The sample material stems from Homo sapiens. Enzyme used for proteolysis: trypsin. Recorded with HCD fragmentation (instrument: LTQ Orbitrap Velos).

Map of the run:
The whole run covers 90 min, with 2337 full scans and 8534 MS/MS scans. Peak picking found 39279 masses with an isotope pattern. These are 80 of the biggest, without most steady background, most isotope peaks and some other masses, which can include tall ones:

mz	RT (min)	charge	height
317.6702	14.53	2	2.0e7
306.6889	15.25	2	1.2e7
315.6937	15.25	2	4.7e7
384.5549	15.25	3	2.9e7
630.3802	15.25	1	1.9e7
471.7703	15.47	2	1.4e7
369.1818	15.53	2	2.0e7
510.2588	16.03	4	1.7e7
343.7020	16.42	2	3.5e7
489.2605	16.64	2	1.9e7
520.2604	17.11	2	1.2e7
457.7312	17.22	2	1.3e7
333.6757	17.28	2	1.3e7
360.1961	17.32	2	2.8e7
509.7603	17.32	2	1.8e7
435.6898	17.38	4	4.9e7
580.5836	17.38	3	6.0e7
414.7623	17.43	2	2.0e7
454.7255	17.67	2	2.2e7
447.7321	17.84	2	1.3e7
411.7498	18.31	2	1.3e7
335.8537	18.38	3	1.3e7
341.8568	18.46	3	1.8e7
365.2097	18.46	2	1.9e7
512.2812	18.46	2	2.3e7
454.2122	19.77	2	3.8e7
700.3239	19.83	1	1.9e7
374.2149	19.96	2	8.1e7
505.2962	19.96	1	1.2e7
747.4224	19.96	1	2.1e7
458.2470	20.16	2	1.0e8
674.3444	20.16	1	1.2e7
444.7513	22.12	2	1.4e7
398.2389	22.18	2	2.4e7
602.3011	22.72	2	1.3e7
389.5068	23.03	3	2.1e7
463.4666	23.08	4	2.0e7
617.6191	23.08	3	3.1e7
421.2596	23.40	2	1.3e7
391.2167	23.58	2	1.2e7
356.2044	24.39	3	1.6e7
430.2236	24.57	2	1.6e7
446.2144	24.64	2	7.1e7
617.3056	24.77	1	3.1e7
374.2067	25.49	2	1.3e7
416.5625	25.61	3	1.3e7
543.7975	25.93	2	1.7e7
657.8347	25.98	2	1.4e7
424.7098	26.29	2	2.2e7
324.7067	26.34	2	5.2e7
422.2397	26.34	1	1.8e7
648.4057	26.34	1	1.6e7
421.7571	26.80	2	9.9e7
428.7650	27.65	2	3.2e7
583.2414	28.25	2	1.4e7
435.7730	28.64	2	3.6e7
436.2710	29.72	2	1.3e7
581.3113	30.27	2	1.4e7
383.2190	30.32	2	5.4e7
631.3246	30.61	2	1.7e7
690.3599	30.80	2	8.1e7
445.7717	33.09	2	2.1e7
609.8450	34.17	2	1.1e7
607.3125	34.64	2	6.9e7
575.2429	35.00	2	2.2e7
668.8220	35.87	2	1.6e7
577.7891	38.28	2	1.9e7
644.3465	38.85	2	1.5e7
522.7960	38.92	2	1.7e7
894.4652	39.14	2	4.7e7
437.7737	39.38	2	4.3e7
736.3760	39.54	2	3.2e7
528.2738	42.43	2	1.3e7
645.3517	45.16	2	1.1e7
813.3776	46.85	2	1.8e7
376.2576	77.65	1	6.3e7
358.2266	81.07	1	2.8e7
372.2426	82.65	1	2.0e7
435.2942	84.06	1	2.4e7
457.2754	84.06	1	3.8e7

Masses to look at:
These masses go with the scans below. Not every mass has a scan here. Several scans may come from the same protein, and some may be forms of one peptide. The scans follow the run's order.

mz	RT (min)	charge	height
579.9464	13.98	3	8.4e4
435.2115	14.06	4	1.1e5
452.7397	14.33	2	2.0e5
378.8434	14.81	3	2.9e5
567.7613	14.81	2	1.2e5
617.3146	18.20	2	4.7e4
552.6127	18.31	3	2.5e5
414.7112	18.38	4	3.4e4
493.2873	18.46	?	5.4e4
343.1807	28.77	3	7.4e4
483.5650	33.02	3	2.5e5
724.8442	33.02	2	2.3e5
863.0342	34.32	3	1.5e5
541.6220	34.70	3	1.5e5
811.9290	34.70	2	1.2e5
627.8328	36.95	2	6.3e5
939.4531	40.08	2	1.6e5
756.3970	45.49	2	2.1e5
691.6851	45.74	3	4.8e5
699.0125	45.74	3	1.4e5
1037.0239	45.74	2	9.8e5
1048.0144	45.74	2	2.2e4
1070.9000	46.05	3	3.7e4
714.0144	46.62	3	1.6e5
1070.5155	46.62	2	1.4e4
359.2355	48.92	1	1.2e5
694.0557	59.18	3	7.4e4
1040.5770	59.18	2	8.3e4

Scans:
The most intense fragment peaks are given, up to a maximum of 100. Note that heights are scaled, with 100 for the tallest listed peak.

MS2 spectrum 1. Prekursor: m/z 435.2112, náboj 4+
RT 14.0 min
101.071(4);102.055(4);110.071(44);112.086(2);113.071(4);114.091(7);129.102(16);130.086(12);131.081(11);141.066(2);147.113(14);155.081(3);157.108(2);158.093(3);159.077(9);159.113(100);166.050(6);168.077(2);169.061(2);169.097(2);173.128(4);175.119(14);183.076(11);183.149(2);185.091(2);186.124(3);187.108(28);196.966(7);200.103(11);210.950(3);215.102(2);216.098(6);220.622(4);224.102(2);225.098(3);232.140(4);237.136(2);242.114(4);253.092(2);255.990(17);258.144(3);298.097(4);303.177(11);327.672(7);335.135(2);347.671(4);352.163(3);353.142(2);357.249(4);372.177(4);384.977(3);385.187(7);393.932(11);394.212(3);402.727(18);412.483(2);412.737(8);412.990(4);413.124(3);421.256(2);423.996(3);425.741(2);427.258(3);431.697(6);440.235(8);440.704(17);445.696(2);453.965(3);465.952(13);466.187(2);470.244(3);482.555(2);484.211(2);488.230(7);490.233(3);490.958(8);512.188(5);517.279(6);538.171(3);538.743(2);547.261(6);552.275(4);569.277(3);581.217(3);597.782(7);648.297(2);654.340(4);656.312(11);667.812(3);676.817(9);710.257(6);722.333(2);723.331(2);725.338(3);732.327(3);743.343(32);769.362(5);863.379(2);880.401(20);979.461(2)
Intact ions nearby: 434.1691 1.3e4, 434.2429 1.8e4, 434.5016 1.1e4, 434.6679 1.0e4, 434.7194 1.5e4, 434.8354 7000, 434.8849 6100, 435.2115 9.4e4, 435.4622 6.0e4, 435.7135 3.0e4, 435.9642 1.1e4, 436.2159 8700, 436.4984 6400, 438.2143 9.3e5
Candidates, best first: {"SVAQGTTNVHSSEHAGR": "99%"}
From: Proliferation marker protein Ki-67 (MKI67, P46013)
Ions assigned: 101.071: immonium Q, 102.055: immonium E, 110.071: immonium H, 112.086: immonium R-NH3, 131.081: GT-CO internal, 141.066: GT-H2O internal, 157.108: y1-H2O, 158.093: y1-NH3, 159.077: GT internal, 159.113: a2, 169.097: b2-H2O, 175.119: y1, 187.108: b2, 200.103: AQ internal, 216.098: TN internal, 220.622: y4(2+), 225.098: HS internal, 232.140: y2, 237.136: VH internal, 258.144: b3, 303.177: y3, 372.177: y7(2+), 431.697: y8-H2O(2+), 440.235: y4, 440.704: y8(2+), 490.233: y9(2+), 538.743: y10-NH3(2+), 547.261: y10(2+), 569.277: y5, 597.782: y11(2+), 656.312: y6, 667.812: y13-H2O(2+), 676.817: y13(2+), 725.338: y7-H2O, 732.327: y14-NH3(2+), 743.343: y7, 863.379: y8-NH3, 880.401: y8, 979.461: y9

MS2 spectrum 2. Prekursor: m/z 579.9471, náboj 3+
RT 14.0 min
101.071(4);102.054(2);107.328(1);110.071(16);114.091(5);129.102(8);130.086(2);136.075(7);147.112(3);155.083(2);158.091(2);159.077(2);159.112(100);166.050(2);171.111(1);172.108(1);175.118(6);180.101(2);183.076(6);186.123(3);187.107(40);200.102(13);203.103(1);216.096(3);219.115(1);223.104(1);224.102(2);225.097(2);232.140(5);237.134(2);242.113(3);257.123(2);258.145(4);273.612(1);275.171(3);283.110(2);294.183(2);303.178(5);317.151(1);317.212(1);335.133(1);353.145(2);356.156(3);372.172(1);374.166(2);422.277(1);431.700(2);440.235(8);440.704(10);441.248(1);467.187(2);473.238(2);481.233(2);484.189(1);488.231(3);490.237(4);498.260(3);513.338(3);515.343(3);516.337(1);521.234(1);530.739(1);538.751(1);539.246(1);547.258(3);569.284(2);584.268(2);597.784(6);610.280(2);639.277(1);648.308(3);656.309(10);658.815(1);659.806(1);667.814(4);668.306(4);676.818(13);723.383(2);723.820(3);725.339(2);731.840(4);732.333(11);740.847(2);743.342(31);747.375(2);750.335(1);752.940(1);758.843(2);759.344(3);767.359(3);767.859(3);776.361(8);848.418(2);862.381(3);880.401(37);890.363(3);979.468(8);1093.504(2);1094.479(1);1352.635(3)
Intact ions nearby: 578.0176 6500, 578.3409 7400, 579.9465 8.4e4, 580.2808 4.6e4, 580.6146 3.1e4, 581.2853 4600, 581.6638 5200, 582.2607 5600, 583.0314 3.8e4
Same neutral mass as scan 1, in a different charge state and at about the same time. Recurring here: scan 1's y7(2+), y8, y8(2+), y9, y9(2+), y10(2+), y11(2+) and y13(2+).
Candidates, best first: {"SVAQGTTNVHSSEHAGR": "99%"}
From: Proliferation marker protein Ki-67 (MKI67, P46013)
Ions assigned: 101.071: immonium Q, 102.054: immonium E, 110.071: immonium H, 158.091: y1-NH3, 159.077: GT internal, 159.112: a2, 171.111: VA internal, 172.108: AQ-CO internal, 175.118: y1, 187.107: b2, 200.102: AQ internal, 203.103: TT internal, 216.096: TN internal, 225.097: HS internal, 232.140: y2, 237.134: VH internal, 257.123: AQG internal, 258.145: b3, 303.178: y3, 372.172: y7(2+), 374.166: GTTN internal, 431.700: y8-H2O(2+), 440.235: y4, 440.704: y8(2+), 481.233: y9-H2O(2+), 490.237: y9(2+), 538.751: y10-NH3(2+), 547.258: y10(2+), 569.284: y5, 597.784: y11(2+), 639.277: y6-NH3, 648.308: y12(2+), 656.309: y6, 667.814: y13-H2O(2+), 668.306: y13-NH3(2+), 676.818: y13(2+), 725.339: y7-H2O, 731.840: y14-H2O(2+), 732.333: y14-NH3(2+), 740.847: y14(2+), 743.342: y7, 767.359: y15-H2O(2+), 767.859: y15-NH3(2+), 776.361: y15(2+), 880.401: y8, 979.468: y9, 1093.504: y10, 1352.635: y13

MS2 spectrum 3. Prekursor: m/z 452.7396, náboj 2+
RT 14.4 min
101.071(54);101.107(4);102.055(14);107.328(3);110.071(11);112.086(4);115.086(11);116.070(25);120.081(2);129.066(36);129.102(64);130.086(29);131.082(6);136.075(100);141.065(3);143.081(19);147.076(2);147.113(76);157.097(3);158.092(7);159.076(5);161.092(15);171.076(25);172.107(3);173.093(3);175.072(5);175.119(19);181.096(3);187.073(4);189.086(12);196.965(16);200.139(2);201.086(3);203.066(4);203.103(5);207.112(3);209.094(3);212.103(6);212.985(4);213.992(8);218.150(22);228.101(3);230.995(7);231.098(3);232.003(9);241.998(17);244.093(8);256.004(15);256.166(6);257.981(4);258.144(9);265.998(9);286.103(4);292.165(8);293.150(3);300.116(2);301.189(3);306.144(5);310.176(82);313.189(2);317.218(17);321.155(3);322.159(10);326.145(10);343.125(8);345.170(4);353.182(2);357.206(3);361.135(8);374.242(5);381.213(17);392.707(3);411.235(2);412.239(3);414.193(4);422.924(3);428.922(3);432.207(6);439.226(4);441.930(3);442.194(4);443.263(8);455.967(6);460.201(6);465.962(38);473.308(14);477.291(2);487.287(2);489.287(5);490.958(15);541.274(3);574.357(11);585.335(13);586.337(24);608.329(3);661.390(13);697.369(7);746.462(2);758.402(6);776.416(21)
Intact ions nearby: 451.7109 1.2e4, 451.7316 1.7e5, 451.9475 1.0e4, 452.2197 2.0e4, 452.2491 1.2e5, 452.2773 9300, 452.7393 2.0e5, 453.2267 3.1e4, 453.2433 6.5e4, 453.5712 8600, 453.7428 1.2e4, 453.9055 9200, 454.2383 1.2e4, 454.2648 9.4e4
Candidates, best first: {"GADSTGVVAK": "99%"}
From: Transcription intermediary factor 1-beta (TRIM28, Q13263)
Ions assigned: 101.071: a2, 101.107: immonium K, 129.066: b2, 129.102: y1-H2O, 130.086: y1-NH3, 147.113: y1, 200.139: y2-H2O, 218.150: y2, 244.093: b3, 256.166: GVV internal, 258.144: TGV internal, 317.218: y3, 361.135: DSTG internal, 473.308: y5, 574.357: y6, 661.390: y7, 758.402: y8-H2O, 776.416: y8

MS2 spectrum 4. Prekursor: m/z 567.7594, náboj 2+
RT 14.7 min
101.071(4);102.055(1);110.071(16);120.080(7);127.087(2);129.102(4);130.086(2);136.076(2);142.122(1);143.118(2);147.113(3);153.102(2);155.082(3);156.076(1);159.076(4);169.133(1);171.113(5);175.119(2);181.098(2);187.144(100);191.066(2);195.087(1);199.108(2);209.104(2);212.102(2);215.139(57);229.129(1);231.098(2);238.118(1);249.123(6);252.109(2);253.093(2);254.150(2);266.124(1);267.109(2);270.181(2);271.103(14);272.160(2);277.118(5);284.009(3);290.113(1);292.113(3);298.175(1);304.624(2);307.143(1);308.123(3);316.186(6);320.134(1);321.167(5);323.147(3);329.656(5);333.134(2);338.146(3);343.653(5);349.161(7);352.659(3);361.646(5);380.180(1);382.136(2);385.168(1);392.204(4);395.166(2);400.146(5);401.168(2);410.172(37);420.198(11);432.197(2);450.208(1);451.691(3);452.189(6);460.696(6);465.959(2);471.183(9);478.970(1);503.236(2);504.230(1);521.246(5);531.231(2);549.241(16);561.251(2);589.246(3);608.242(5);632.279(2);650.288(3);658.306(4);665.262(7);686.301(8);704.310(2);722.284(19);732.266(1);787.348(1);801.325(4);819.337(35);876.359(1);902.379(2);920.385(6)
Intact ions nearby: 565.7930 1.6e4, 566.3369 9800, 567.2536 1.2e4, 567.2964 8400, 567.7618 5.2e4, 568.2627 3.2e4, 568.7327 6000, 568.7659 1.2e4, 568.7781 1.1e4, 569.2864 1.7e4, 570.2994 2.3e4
Candidates, best first: {"TLTPGGHAEHD": "99%"}
From: Cysteine-rich protein 2 (CRIP2, P52943)
Ions assigned: 102.055: immonium E, 110.071: immonium H, 127.087: PG-CO internal, 155.082: PG internal, 171.113: TP-CO internal, 181.098: TP-H2O internal, 187.144: a2, 195.087: GH internal, 199.108: TP internal, 209.104: HA internal, 212.102: PGG internal, 215.139: b2, 252.109: GGH internal, 253.093: y2-H2O, 266.124: GHA internal, 267.109: EH internal, 271.103: y2, 298.175: b3-H2O, 304.624: y5(2+), 316.186: b3, 320.134: HAE-H2O internal, 323.147: GGHA internal, 333.134: y6(2+), 338.146: HAE internal, 349.161: PGGH internal, 361.646: y7(2+), 382.136: y3-H2O, 395.166: GHAE internal, 400.146: y3, 401.168: y8-H2O(2+), 410.172: y8(2+), 420.198: PGGHA internal, 451.691: y9-H2O(2+), 460.696: y9(2+), 471.183: y4, 549.241: PGGHAE internal, 608.242: y5, 665.262: y6, 722.284: y7, 801.325: y8-H2O, 819.337: y8, 902.379: y9-H2O, 920.385: y9

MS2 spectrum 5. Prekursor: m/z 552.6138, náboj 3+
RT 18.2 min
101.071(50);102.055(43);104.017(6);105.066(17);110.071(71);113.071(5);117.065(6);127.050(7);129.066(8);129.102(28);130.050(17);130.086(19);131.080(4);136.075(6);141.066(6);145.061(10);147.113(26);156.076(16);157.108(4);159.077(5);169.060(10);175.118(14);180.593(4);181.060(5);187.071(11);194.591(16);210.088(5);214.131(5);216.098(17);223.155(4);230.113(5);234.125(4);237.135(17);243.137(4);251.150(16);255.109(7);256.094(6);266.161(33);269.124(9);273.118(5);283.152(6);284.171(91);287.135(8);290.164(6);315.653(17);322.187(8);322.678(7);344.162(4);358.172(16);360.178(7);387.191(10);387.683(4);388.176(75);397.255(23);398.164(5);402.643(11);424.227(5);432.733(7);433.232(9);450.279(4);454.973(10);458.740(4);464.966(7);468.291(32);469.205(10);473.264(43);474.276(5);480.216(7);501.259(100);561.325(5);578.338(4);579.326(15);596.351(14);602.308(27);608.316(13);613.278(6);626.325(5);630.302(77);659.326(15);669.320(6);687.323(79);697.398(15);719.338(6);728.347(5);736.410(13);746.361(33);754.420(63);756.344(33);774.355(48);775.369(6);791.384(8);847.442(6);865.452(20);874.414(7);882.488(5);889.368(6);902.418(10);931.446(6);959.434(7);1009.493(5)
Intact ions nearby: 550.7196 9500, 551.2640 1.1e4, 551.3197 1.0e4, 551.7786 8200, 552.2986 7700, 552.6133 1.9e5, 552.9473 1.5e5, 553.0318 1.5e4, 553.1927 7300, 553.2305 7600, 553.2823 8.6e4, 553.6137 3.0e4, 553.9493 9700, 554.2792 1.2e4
Candidates, best first: {"RGC(pam)LEGSQGTQALHK": "90%"}
From: Nuclear receptor 2C2-associated protein (NR2C2AP, Q86WQ0)
Ions assigned: 101.071: immonium Q, 102.055: immonium E, 110.071: immonium H, 117.065: GS-CO internal, 127.050: GS-H2O internal, 129.102: y1-H2O, 130.086: y1-NH3, 131.080: GT-CO internal, 141.066: GT-H2O internal, 145.061: GS internal, 147.113: y1, 159.077: GT internal, 169.060: EG-H2O internal, 187.071: EG internal, 194.591: b3(2+), 214.131: b2, 216.098: SQ internal, 223.155: LH-CO internal, 230.113: TQ internal, 251.150: LH internal, 255.109: GSQ-H2O internal, 266.161: y2-H2O, 269.124: QGT-H2O internal, 273.118: GSQ internal, 284.171: y2, 287.135: QGT internal, 290.164: y5-NH3(2+), 315.653: b5(2+), 322.187: ALH internal, 344.162: b6(2+), 358.172: GTQA internal, 360.178: a3, 387.683: b7(2+), 388.176: b3, 397.255: y3, 432.733: y8-H2O(2+), 433.232: y8-NH3(2+), 450.279: y4-H2O, 468.291: y4, 473.264: a4, 480.216: b9(2+), 501.259: b4, 579.326: y5-NH3, 596.351: y5, 602.308: a5, 613.278: b5-NH3, 626.325: y12-NH3(2+), 630.302: b5, 659.326: a6, 687.323: b6, 697.398: y6, 736.410: y7-H2O, 746.361: b14-H2O(2+), 754.420: y7, 756.344: b7-H2O, 774.355: b7, 865.452: y8-NH3, 874.414: a8, 902.418: b8, 931.446: a9, 959.434: b9

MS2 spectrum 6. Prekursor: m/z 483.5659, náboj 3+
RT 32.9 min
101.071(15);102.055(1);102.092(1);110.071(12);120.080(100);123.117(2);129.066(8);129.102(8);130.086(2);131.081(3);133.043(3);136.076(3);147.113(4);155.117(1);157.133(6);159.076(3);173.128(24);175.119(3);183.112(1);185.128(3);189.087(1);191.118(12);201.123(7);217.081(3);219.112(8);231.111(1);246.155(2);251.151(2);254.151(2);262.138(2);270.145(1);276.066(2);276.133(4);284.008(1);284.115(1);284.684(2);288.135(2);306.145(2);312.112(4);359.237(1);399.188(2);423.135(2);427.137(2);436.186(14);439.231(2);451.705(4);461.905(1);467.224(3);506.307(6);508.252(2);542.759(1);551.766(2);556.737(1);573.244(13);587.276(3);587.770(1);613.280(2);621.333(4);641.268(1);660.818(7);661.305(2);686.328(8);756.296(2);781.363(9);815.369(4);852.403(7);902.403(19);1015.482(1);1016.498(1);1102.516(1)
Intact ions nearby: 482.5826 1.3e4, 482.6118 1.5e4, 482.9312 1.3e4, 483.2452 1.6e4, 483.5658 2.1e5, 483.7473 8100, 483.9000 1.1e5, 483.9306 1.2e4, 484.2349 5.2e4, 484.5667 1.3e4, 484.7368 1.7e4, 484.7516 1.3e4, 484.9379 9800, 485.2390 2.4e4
Candidates, best first: {"GAFASLSELHC(pam)DK": "90%"}
From: Hemoglobin fetal subunit beta (P02081, Bos taurus) (or a close relative), a common contaminant
Ions assigned: 101.071: a2, 102.055: immonium E, 110.071: immonium H, 120.080: immonium F, 129.066: b2, 129.102: y1-H2O, 130.086: y1-NH3, 131.081: AS-CO internal, 147.113: y1, 159.076: AS internal, 173.128: SL-CO internal, 183.112: SL-H2O internal, 189.087: SE-CO internal, 191.118: AF-CO internal, 201.123: SL internal, 217.081: SE internal, 219.112: AF internal, 251.151: LH internal, 262.138: y2, 276.133: b3, 284.115: HC(pam)-CO internal, 288.135: FAS-H2O internal, 306.145: FAS internal, 312.112: HC(pam) internal, 399.188: y6-H2O(2+), 427.137: HC(pam)D internal, 436.186: y3, 451.705: y7(2+), 467.224: SELH internal, 508.252: y8(2+), 542.759: y9-H2O(2+), 551.766: y9(2+), 573.244: y4, 587.276: y10(2+), 660.818: y11(2+), 686.328: y5, 815.369: y6, 902.403: y7, 1015.482: y8, 1102.516: y9

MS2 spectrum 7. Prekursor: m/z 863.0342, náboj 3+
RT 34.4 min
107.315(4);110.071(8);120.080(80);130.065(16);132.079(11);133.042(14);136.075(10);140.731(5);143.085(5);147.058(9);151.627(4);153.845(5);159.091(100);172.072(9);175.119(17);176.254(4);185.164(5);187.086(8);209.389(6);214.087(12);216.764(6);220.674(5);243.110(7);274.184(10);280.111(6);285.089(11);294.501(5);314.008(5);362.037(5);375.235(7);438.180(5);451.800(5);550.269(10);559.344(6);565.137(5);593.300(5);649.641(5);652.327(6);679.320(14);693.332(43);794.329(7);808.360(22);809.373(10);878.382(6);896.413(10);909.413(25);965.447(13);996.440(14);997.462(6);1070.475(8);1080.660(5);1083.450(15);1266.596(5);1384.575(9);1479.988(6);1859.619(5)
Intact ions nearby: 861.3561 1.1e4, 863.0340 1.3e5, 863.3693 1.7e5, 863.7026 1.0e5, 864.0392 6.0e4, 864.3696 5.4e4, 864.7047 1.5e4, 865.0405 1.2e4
Candidates, best first: {"NGAGLHTASSC(cam)FWDSSTDGSC(pam)TVR": "70%"}
From: Dynein light chain Tctex-type 1 (DYNLT1, P63172), if the peptide is right
Ions assigned: 110.071: immonium H, 120.080: immonium F, 133.042: immonium C(cam), 159.091: immonium W, 172.072: b2, 175.119: y1, 243.110: b3, 274.184: y2, 375.235: y3, 550.269: b6, 693.332: y6, 808.360: y7, 896.413: b10, 909.413: y8, 996.440: y9, 1384.575: y12

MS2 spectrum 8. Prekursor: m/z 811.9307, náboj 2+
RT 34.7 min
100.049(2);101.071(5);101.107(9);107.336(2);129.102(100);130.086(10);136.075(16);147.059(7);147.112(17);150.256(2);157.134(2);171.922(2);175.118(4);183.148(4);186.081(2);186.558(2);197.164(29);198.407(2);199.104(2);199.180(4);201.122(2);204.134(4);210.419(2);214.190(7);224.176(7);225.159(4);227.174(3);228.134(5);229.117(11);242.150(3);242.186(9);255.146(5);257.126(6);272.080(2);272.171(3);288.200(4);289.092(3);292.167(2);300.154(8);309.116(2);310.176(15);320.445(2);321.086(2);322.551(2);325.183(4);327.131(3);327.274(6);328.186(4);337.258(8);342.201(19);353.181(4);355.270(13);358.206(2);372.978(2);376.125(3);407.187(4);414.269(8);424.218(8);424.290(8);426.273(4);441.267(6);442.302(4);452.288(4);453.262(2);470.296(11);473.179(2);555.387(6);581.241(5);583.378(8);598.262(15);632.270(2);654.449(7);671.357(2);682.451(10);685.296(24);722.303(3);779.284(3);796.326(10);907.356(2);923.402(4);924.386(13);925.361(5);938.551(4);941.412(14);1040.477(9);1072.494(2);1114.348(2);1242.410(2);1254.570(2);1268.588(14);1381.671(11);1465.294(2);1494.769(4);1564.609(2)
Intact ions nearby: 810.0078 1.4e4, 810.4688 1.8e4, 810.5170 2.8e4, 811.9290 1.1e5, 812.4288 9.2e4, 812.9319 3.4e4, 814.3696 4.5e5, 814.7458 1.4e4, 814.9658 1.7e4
Candidates, best first: {"KLLDLVQQSC(pam)NYK": "90%"}
From: NHP2-like protein 1 (SNU13, P55769)
Ions assigned: 101.071: immonium Q, 101.107: a1, 129.102: y1-H2O, 130.086: y1-NH3, 136.075: immonium Y, 147.112: y1, 199.180: LL-CO internal, 201.122: LD-CO internal, 214.190: a2, 224.176: b2-H2O, 225.159: b2-NH3, 227.174: LL internal, 228.134: VQ internal, 229.117: LD internal, 242.186: b2, 292.167: y2-H2O, 310.176: y2, 327.274: a3, 328.186: DLV internal, 337.258: b3-H2O, 342.201: LLD internal, 355.270: b3, 376.125: SC(pam)N internal, 424.218: y3, 441.267: LDLV internal, 442.302: a4, 452.288: b4-H2O, 453.262: b4-NH3, 470.296: b4, 555.387: a5, 581.241: y4-NH3, 583.378: b5, 598.262: y4, 654.449: a6, 682.451: b6, 685.296: y5, 796.326: y6-NH3, 923.402: y7-H2O, 924.386: y7-NH3, 941.412: y7, 1040.477: y8, 1268.588: y10, 1381.671: y11, 1494.769: y12

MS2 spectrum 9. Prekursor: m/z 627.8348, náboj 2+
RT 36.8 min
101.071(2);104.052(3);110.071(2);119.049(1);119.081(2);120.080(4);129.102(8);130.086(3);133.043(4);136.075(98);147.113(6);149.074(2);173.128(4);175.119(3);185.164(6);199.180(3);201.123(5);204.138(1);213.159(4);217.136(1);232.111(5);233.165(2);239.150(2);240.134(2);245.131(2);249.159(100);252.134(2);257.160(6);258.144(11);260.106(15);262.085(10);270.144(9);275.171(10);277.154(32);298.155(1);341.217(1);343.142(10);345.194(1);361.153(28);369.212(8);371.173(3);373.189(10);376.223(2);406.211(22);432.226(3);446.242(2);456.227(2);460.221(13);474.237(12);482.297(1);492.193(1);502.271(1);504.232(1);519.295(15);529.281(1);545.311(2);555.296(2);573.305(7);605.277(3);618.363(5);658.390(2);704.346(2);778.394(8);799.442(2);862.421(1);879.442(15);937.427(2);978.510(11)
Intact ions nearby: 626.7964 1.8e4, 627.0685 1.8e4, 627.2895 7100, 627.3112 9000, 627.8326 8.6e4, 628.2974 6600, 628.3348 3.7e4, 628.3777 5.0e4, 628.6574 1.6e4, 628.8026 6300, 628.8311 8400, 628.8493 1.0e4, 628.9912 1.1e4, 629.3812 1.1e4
Candidates, best first: {"YIVTC(cam)VIMQK": "99%"}
From: Dynein light chain Tctex-type 1 (DYNLT1, P63172)
Ions assigned: 101.071: immonium Q, 104.052: immonium M, 129.102: y1-H2O, 130.086: y1-NH3, 133.043: immonium C(cam), 136.075: immonium Y, 147.113: y1, 173.128: VT-CO internal, 185.164: IV-CO internal, 201.123: VT internal, 213.159: IV internal, 217.136: IM-CO internal, 232.111: C(cam)V-CO internal, 245.131: IM internal, 249.159: a2, 257.160: y2-H2O, 258.144: y2-NH3, 260.106: C(cam)V internal, 262.085: TC(cam) internal, 275.171: y2, 277.154: b2, 343.142: VTC(cam)-H2O internal, 361.153: VTC(cam) internal, 373.189: C(cam)VI internal, 376.223: b3, 406.211: y3, 460.221: VTC(cam)V internal, 474.237: IVTC(cam) internal, 502.271: y4-NH3, 504.232: C(cam)VIM internal, 519.295: y4, 618.363: y5, 778.394: y6, 862.421: y7-NH3, 879.442: y7, 978.510: y8

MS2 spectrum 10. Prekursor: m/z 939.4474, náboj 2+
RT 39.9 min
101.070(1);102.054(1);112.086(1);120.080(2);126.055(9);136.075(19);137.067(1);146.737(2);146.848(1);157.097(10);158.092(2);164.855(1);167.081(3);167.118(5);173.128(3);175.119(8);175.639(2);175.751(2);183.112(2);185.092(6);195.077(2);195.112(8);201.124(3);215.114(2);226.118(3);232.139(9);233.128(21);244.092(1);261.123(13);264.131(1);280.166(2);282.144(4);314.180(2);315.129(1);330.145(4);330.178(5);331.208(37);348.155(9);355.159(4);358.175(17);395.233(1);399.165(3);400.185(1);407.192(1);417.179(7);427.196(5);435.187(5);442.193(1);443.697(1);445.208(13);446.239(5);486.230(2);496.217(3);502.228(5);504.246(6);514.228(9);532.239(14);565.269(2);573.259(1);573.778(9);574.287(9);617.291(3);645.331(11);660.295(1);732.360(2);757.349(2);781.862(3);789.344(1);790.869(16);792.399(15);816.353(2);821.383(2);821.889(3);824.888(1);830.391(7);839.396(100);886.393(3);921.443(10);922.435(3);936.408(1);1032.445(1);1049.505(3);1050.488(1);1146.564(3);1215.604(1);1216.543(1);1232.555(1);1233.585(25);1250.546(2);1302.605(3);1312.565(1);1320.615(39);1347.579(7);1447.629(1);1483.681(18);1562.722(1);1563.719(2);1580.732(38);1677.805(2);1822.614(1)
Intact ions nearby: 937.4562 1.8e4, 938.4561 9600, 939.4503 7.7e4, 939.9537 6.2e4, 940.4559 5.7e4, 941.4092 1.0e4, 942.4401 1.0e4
Candidates, best first: {"LSPPYSSPQEFAQDVGR": "90%"}
From: Transcription intermediary factor 1-beta (TRIM28, Q13263)
Ions assigned: 101.070: immonium Q, 102.054: immonium E, 112.086: immonium R-NH3, 120.080: immonium F, 136.075: immonium Y, 157.097: VG internal, 158.092: y1-NH3, 167.081: SP-H2O internal, 167.118: PP-CO internal, 173.128: a2, 175.119: y1, 183.112: b2-H2O, 185.092: SP internal, 195.112: PP internal, 201.124: b2, 215.114: y2-NH3, 226.118: PQ internal, 232.139: y2, 233.128: PY-CO internal, 244.092: QD internal, 261.123: PY internal, 280.166: b3-H2O, 282.144: SPP internal, 314.180: y3-NH3, 315.129: AQD internal, 330.145: PYS-H2O internal, 331.208: y3, 348.155: PYS internal, 355.159: PQE internal, 358.175: PPY internal, 395.233: b4, 400.185: SSPQ internal, 435.187: PYSS internal, 442.193: SPQE internal, 445.208: SPPY internal, 446.239: y4, 502.228: PQEF internal, 532.239: PPYSS internal, 565.269: y10-NH3(2+), 573.778: y10(2+), 574.287: y5, 617.291: y11(2+), 645.331: b6, 660.295: PYSSPQ internal, 732.360: b7, 781.862: y14-H2O(2+), 790.869: y14(2+), 792.399: y7, 830.391: y15-H2O(2+), 839.396: y15(2+), 921.443: y8, 1049.505: y9, 1146.564: y10, 1216.543: b11-NH3, 1233.585: b11, 1302.605: y12-H2O, 1320.615: y12, 1483.681: y13, 1562.722: y14-H2O, 1563.719: y14-NH3, 1580.732: y14, 1677.805: y15

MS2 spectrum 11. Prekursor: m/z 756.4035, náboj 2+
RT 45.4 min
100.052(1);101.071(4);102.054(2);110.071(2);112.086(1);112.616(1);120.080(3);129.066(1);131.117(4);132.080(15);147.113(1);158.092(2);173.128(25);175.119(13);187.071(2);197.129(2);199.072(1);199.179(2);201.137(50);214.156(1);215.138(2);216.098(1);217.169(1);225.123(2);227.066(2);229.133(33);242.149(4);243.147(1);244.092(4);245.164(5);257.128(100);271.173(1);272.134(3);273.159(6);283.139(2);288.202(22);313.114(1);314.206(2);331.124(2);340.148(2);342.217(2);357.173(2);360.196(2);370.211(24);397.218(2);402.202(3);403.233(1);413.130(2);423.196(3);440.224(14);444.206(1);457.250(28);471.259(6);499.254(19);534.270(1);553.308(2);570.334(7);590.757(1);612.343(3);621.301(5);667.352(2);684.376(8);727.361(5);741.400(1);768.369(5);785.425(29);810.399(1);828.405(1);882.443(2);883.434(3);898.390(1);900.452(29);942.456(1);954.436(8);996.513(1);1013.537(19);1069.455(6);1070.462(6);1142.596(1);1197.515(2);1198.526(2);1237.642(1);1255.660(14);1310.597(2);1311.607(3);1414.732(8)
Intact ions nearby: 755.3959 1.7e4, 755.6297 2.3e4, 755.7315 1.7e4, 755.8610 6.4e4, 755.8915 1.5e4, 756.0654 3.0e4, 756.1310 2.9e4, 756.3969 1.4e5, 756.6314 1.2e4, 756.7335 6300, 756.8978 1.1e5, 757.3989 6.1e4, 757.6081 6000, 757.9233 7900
Candidates, best first: no peptide assigned

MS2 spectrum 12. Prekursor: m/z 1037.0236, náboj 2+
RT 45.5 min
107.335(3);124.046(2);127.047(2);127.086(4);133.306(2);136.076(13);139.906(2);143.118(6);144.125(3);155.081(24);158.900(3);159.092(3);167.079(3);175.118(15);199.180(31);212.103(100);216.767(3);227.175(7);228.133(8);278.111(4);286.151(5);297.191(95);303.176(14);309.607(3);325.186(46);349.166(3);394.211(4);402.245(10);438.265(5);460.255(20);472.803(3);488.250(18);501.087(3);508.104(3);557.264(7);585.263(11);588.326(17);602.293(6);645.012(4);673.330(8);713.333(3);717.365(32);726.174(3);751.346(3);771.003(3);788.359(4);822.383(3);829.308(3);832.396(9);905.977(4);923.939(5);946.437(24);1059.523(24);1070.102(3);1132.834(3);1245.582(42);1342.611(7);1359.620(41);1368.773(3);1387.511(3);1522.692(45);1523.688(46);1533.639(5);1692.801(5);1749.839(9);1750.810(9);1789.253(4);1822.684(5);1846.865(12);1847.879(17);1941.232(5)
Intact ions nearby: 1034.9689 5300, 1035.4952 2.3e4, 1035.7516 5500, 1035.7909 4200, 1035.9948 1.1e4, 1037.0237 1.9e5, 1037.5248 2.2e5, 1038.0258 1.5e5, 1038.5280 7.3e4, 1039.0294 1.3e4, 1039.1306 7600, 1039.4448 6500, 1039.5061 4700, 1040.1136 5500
Candidates, best first: {"IIPGGIYNADLNDEWVQR": "99%"}
From: Cystatin-SN (CST1, P01037)
Ions assigned: 127.086: PG-CO internal, 136.076: immonium Y, 155.081: PG internal, 159.092: immonium W, 175.118: y1, 199.180: a2, 212.103: PGG internal, 227.175: b2, 228.133: LN internal, 278.111: YN internal, 286.151: y2-NH3, 303.176: y2, 325.186: IPGG internal, 402.245: y3, 438.265: b5, 488.250: PGGIY internal, 588.326: y4, 602.293: PGGIYN internal, 717.365: y5, 832.396: y6, 923.939: y16(2+), 946.437: y7, 1059.523: y8, 1245.582: y10, 1342.611: y11-NH3, 1359.620: y11, 1522.692: y12, 1523.688: y12+i, 1692.801: y14, 1749.839: y15, 1846.865: y16, 1847.879: y16+i

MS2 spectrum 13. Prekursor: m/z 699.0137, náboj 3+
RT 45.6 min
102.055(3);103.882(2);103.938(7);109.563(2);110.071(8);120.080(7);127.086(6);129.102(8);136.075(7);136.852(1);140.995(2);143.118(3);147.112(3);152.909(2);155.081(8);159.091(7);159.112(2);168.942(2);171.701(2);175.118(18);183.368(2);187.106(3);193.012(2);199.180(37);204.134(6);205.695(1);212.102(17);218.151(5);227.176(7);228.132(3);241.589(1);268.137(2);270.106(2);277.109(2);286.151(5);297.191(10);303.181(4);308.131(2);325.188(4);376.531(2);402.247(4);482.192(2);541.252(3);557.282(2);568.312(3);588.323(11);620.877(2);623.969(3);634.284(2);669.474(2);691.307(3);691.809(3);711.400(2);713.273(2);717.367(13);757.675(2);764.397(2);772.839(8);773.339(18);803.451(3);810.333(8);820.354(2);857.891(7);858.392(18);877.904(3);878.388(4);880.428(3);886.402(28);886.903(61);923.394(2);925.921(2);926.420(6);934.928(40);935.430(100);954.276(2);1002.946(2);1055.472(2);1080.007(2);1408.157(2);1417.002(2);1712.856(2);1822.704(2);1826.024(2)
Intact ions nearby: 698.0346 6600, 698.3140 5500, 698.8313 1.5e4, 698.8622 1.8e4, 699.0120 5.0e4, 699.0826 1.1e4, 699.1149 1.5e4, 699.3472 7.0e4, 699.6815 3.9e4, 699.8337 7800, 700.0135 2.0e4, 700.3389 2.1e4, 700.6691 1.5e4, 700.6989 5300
Compared with scan 12, this peptide measures about 21.99 Da heavier. The peaks in common include that scan's b2, y1, y2, y3, y4 and y5. Moved by the same mass, divided by the ion's charge: that scan's y16(2+) to 934.928.
Candidates, best first: {"IIPGGIYNADLNDEWVQR with a sodium ion in place of a proton (+21.982 Da); the site is not settled": "90%"}
From: Cystatin-SN (CST1, P01037)
Ions assigned: 102.055: immonium E, 136.075: immonium Y, 159.091: immonium W, 175.118: y1, 199.180: a2, 212.102: PGG internal, 227.176: b2, 228.132: GGI internal, 286.151: y2-NH3, 303.181: y2, 325.188: IPGG internal, 402.247: y3, 541.252: y8(2+), 588.323: y4, 634.284: y10(2+), 691.307: y11(2+), 691.809: y11(2+)+i, 717.367: y5, 772.839: y12(2+), 857.891: y14(2+), 886.402: y15(2+), 925.921: y16-H2O(2+), 926.420: y16-NH3(2+), 934.928: y16(2+)

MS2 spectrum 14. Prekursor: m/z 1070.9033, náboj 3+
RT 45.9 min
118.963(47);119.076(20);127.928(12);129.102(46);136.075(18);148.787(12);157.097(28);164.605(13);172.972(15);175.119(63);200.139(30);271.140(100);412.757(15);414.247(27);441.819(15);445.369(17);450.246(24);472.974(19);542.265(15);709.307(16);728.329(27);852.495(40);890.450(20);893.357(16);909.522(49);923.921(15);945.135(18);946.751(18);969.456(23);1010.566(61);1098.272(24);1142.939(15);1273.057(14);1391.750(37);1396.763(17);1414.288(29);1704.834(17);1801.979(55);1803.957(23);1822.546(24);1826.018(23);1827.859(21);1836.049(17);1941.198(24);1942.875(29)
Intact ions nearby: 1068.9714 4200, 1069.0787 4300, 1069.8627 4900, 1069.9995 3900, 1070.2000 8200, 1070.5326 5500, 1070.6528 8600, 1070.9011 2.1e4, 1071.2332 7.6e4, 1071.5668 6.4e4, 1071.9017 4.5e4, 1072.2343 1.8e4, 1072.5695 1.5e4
Candidates, best first: {"GVNIGGAGSYIYEKPLAEGPQVTGPIEVPAAR": "90%"}
From: Cysteine-rich protein 2 (CRIP2, P52943)
Ions assigned: 129.102: a2, 136.075: immonium Y, 157.097: b2, 175.119: y1, 271.140: b3, 414.247: y4, 852.495: y8, 909.522: y9, 1010.566: y10, 1801.979: y18

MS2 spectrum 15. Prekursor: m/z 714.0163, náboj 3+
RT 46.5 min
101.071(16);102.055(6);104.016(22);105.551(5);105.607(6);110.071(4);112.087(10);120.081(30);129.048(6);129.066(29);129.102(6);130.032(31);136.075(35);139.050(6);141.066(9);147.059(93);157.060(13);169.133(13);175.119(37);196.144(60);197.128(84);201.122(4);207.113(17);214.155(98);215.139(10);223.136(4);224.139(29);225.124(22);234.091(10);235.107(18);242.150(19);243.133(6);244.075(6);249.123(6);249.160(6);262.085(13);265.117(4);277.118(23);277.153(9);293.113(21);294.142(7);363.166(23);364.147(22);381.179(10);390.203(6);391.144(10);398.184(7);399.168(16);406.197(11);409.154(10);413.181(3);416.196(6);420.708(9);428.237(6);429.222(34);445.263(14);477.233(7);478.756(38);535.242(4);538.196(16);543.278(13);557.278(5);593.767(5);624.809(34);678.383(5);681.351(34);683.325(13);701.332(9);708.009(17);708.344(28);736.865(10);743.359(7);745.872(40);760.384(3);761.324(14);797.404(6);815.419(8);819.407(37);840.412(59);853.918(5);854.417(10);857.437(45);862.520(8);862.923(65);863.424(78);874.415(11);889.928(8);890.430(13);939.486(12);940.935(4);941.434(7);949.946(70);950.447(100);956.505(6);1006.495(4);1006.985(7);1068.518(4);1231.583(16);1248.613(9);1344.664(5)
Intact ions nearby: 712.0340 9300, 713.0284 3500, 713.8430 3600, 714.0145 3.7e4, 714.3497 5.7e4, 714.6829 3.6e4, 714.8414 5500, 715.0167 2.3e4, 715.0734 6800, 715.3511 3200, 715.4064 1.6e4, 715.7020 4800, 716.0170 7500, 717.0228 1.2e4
Candidates, best first: {"QLC(pam)SFEIYEVPWENRR": "90%"}
From: Cystatin-SN (CST1, P01037)
Ions assigned: 101.071: a1, 102.055: immonium E, 112.087: immonium R-NH3, 120.081: immonium F, 136.075: immonium Y, 169.133: VP-CO internal, 175.119: y1, 197.128: VP internal, 207.113: SF-CO internal, 214.155: a2, 215.139: EI-CO internal, 223.136: y3(2+), 224.139: b2-H2O, 225.124: b2-NH3, 234.091: C(pam)S-CO internal, 235.107: SF internal, 242.150: b2, 243.133: EI internal, 244.075: C(pam)S-H2O internal, 249.123: FE-CO internal, 249.160: IY-CO internal, 262.085: C(pam)S internal, 265.117: YE-CO internal, 277.118: FE internal, 277.153: IY internal, 293.113: YE internal, 364.147: SFE internal, 390.203: FEI internal, 391.144: C(pam)SF-H2O internal, 398.184: b3-H2O, 399.168: b3-NH3, 406.197: EIY internal, 409.154: C(pam)SF internal, 413.181: PWE internal, 416.196: b3, 420.708: y6-NH3(2+), 428.237: y3-NH3, 429.222: y6(2+), 445.263: y3, 477.233: SFEI internal, 478.756: y7(2+), 535.242: EIYE internal, 538.196: C(pam)SFE internal, 543.278: y8(2+), 557.278: y4-NH3, 624.809: y9(2+), 681.351: y10(2+), 683.325: PWENR internal, 708.009: parent-H2O(3+), 708.344: parent-NH3(3+), 736.865: y11-H2O(2+), 743.359: y5-NH3, 745.872: y11(2+), 760.384: y5, 761.324: b6-H2O, 819.407: y12(2+), 840.412: y6-NH3, 853.918: y13-H2O(2+), 854.417: y13-NH3(2+), 857.437: y6, 862.923: y13(2+), 863.424: y13(2+)+i, 874.415: b7-H2O, 939.486: y7-NH3, 940.935: y14-H2O(2+), 941.434: y14-NH3(2+), 949.946: y14(2+), 950.447: y14(2+)+i, 956.505: y7, 1006.495: y15(2+), 1068.518: y8-NH3, 1231.583: y9-NH3, 1248.613: y9, 1344.664: y10-NH3

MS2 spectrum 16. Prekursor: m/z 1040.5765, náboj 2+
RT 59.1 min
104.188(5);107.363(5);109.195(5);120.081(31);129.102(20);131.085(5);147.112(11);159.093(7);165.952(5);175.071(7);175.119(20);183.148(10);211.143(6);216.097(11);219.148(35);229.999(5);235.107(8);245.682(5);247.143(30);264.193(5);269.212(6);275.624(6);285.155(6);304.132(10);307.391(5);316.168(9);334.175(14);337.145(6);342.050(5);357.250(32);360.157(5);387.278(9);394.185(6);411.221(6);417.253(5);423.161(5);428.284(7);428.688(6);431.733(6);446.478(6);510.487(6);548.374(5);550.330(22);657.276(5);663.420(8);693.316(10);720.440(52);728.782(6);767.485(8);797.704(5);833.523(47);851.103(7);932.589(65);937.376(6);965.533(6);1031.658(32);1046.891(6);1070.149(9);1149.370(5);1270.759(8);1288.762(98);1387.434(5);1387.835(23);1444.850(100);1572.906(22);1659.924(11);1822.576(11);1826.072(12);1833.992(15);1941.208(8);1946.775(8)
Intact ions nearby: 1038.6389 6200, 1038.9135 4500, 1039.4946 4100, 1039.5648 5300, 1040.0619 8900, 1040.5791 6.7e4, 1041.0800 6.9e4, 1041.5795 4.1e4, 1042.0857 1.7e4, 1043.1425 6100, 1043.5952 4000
Candidates, best first: {"VFSSSQGVEQVVLGLYIVR": "99%"}
From: U6 snRNA-associated Sm-like protein LSm8 (LSM8, O95777)
Ions assigned: 120.081: immonium F, 175.071: SS internal, 175.119: y1, 216.097: SQ internal, 219.148: a2, 235.107: FS internal, 247.143: b2, 285.155: QGV internal, 316.168: b3-H2O, 334.175: b3, 550.330: y4, 663.420: y5, 693.316: b7, 720.440: y6, 833.523: y7, 932.589: y8, 1031.658: y9, 1270.759: y11-H2O, 1288.762: y11, 1387.835: y12, 1444.850: y13, 1572.906: y14, 1659.924: y15, 1833.992: y17

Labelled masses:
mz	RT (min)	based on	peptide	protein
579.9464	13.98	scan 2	SVAQGTTNVHSSEHAGR	MKI67
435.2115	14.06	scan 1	SVAQGTTNVHSSEHAGR	MKI67
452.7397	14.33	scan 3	GADSTGVVAK	TRIM28
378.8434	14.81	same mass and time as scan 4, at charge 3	TLTPGGHAEHD	CRIP2
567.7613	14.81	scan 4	TLTPGGHAEHD	CRIP2
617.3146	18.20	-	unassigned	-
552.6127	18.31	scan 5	RGC(pam)LEGSQGTQALHK	NR2C2AP
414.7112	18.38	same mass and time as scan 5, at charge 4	RGC(pam)LEGSQGTQALHK	NR2C2AP
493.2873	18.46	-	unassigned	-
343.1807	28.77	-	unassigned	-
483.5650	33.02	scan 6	GAFASLSELHC(pam)DK	Hemoglobin fetal subunit beta (P02081) of Bos taurus (or a close relative), a contaminant
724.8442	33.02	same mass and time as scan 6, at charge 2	GAFASLSELHC(pam)DK	Hemoglobin fetal subunit beta (P02081) of Bos taurus (or a close relative), a contaminant
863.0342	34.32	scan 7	NGAGLHTASSC(cam)FWDSSTDGSC(pam)TVR (uncertain)	DYNLT1, if the peptide is right
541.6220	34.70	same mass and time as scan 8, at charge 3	KLLDLVQQSC(pam)NYK	SNU13
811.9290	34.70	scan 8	KLLDLVQQSC(pam)NYK	SNU13
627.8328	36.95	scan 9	YIVTC(cam)VIMQK	DYNLT1
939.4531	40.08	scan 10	LSPPYSSPQEFAQDVGR	TRIM28
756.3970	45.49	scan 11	unassigned	-
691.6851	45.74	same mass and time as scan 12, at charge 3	IIPGGIYNADLNDEWVQR	CST1
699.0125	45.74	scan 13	IIPGGIYNADLNDEWVQR and a sodium ion in place of a proton (+21.982 Da), position not fixed by the fragments	CST1
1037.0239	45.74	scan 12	IIPGGIYNADLNDEWVQR	CST1
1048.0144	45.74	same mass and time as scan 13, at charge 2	IIPGGIYNADLNDEWVQR, carrying a sodium ion in place of a proton (+21.982 Da) at an undetermined site	CST1
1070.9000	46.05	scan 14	GVNIGGAGSYIYEKPLAEGPQVTGPIEVPAAR	CRIP2
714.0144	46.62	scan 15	QLC(pam)SFEIYEVPWENRR	CST1
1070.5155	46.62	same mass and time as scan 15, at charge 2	QLC(pam)SFEIYEVPWENRR	CST1
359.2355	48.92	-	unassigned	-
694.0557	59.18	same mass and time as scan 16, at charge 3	VFSSSQGVEQVVLGLYIVR	LSM8
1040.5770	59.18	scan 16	VFSSSQGVEQVVLGLYIVR	LSM8

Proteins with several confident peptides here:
- Scans 3 and 10: 2 peptides of Transcription intermediary factor 1-beta (TRIM28, Q13263). These scans cover residues 686-695 and 751-767 of its 835 residues.
- Scans 4 and 14: 2 peptides of Cysteine-rich protein 2 (CRIP2, P52943). These scans cover residues 38-48 and 66-97 of its 208 residues.
- Scans 12, 13 and 15: 2 peptides of Cystatin-SN (CST1, P01037). These scans cover residues 29-46 and 116-131 of its 141 residues.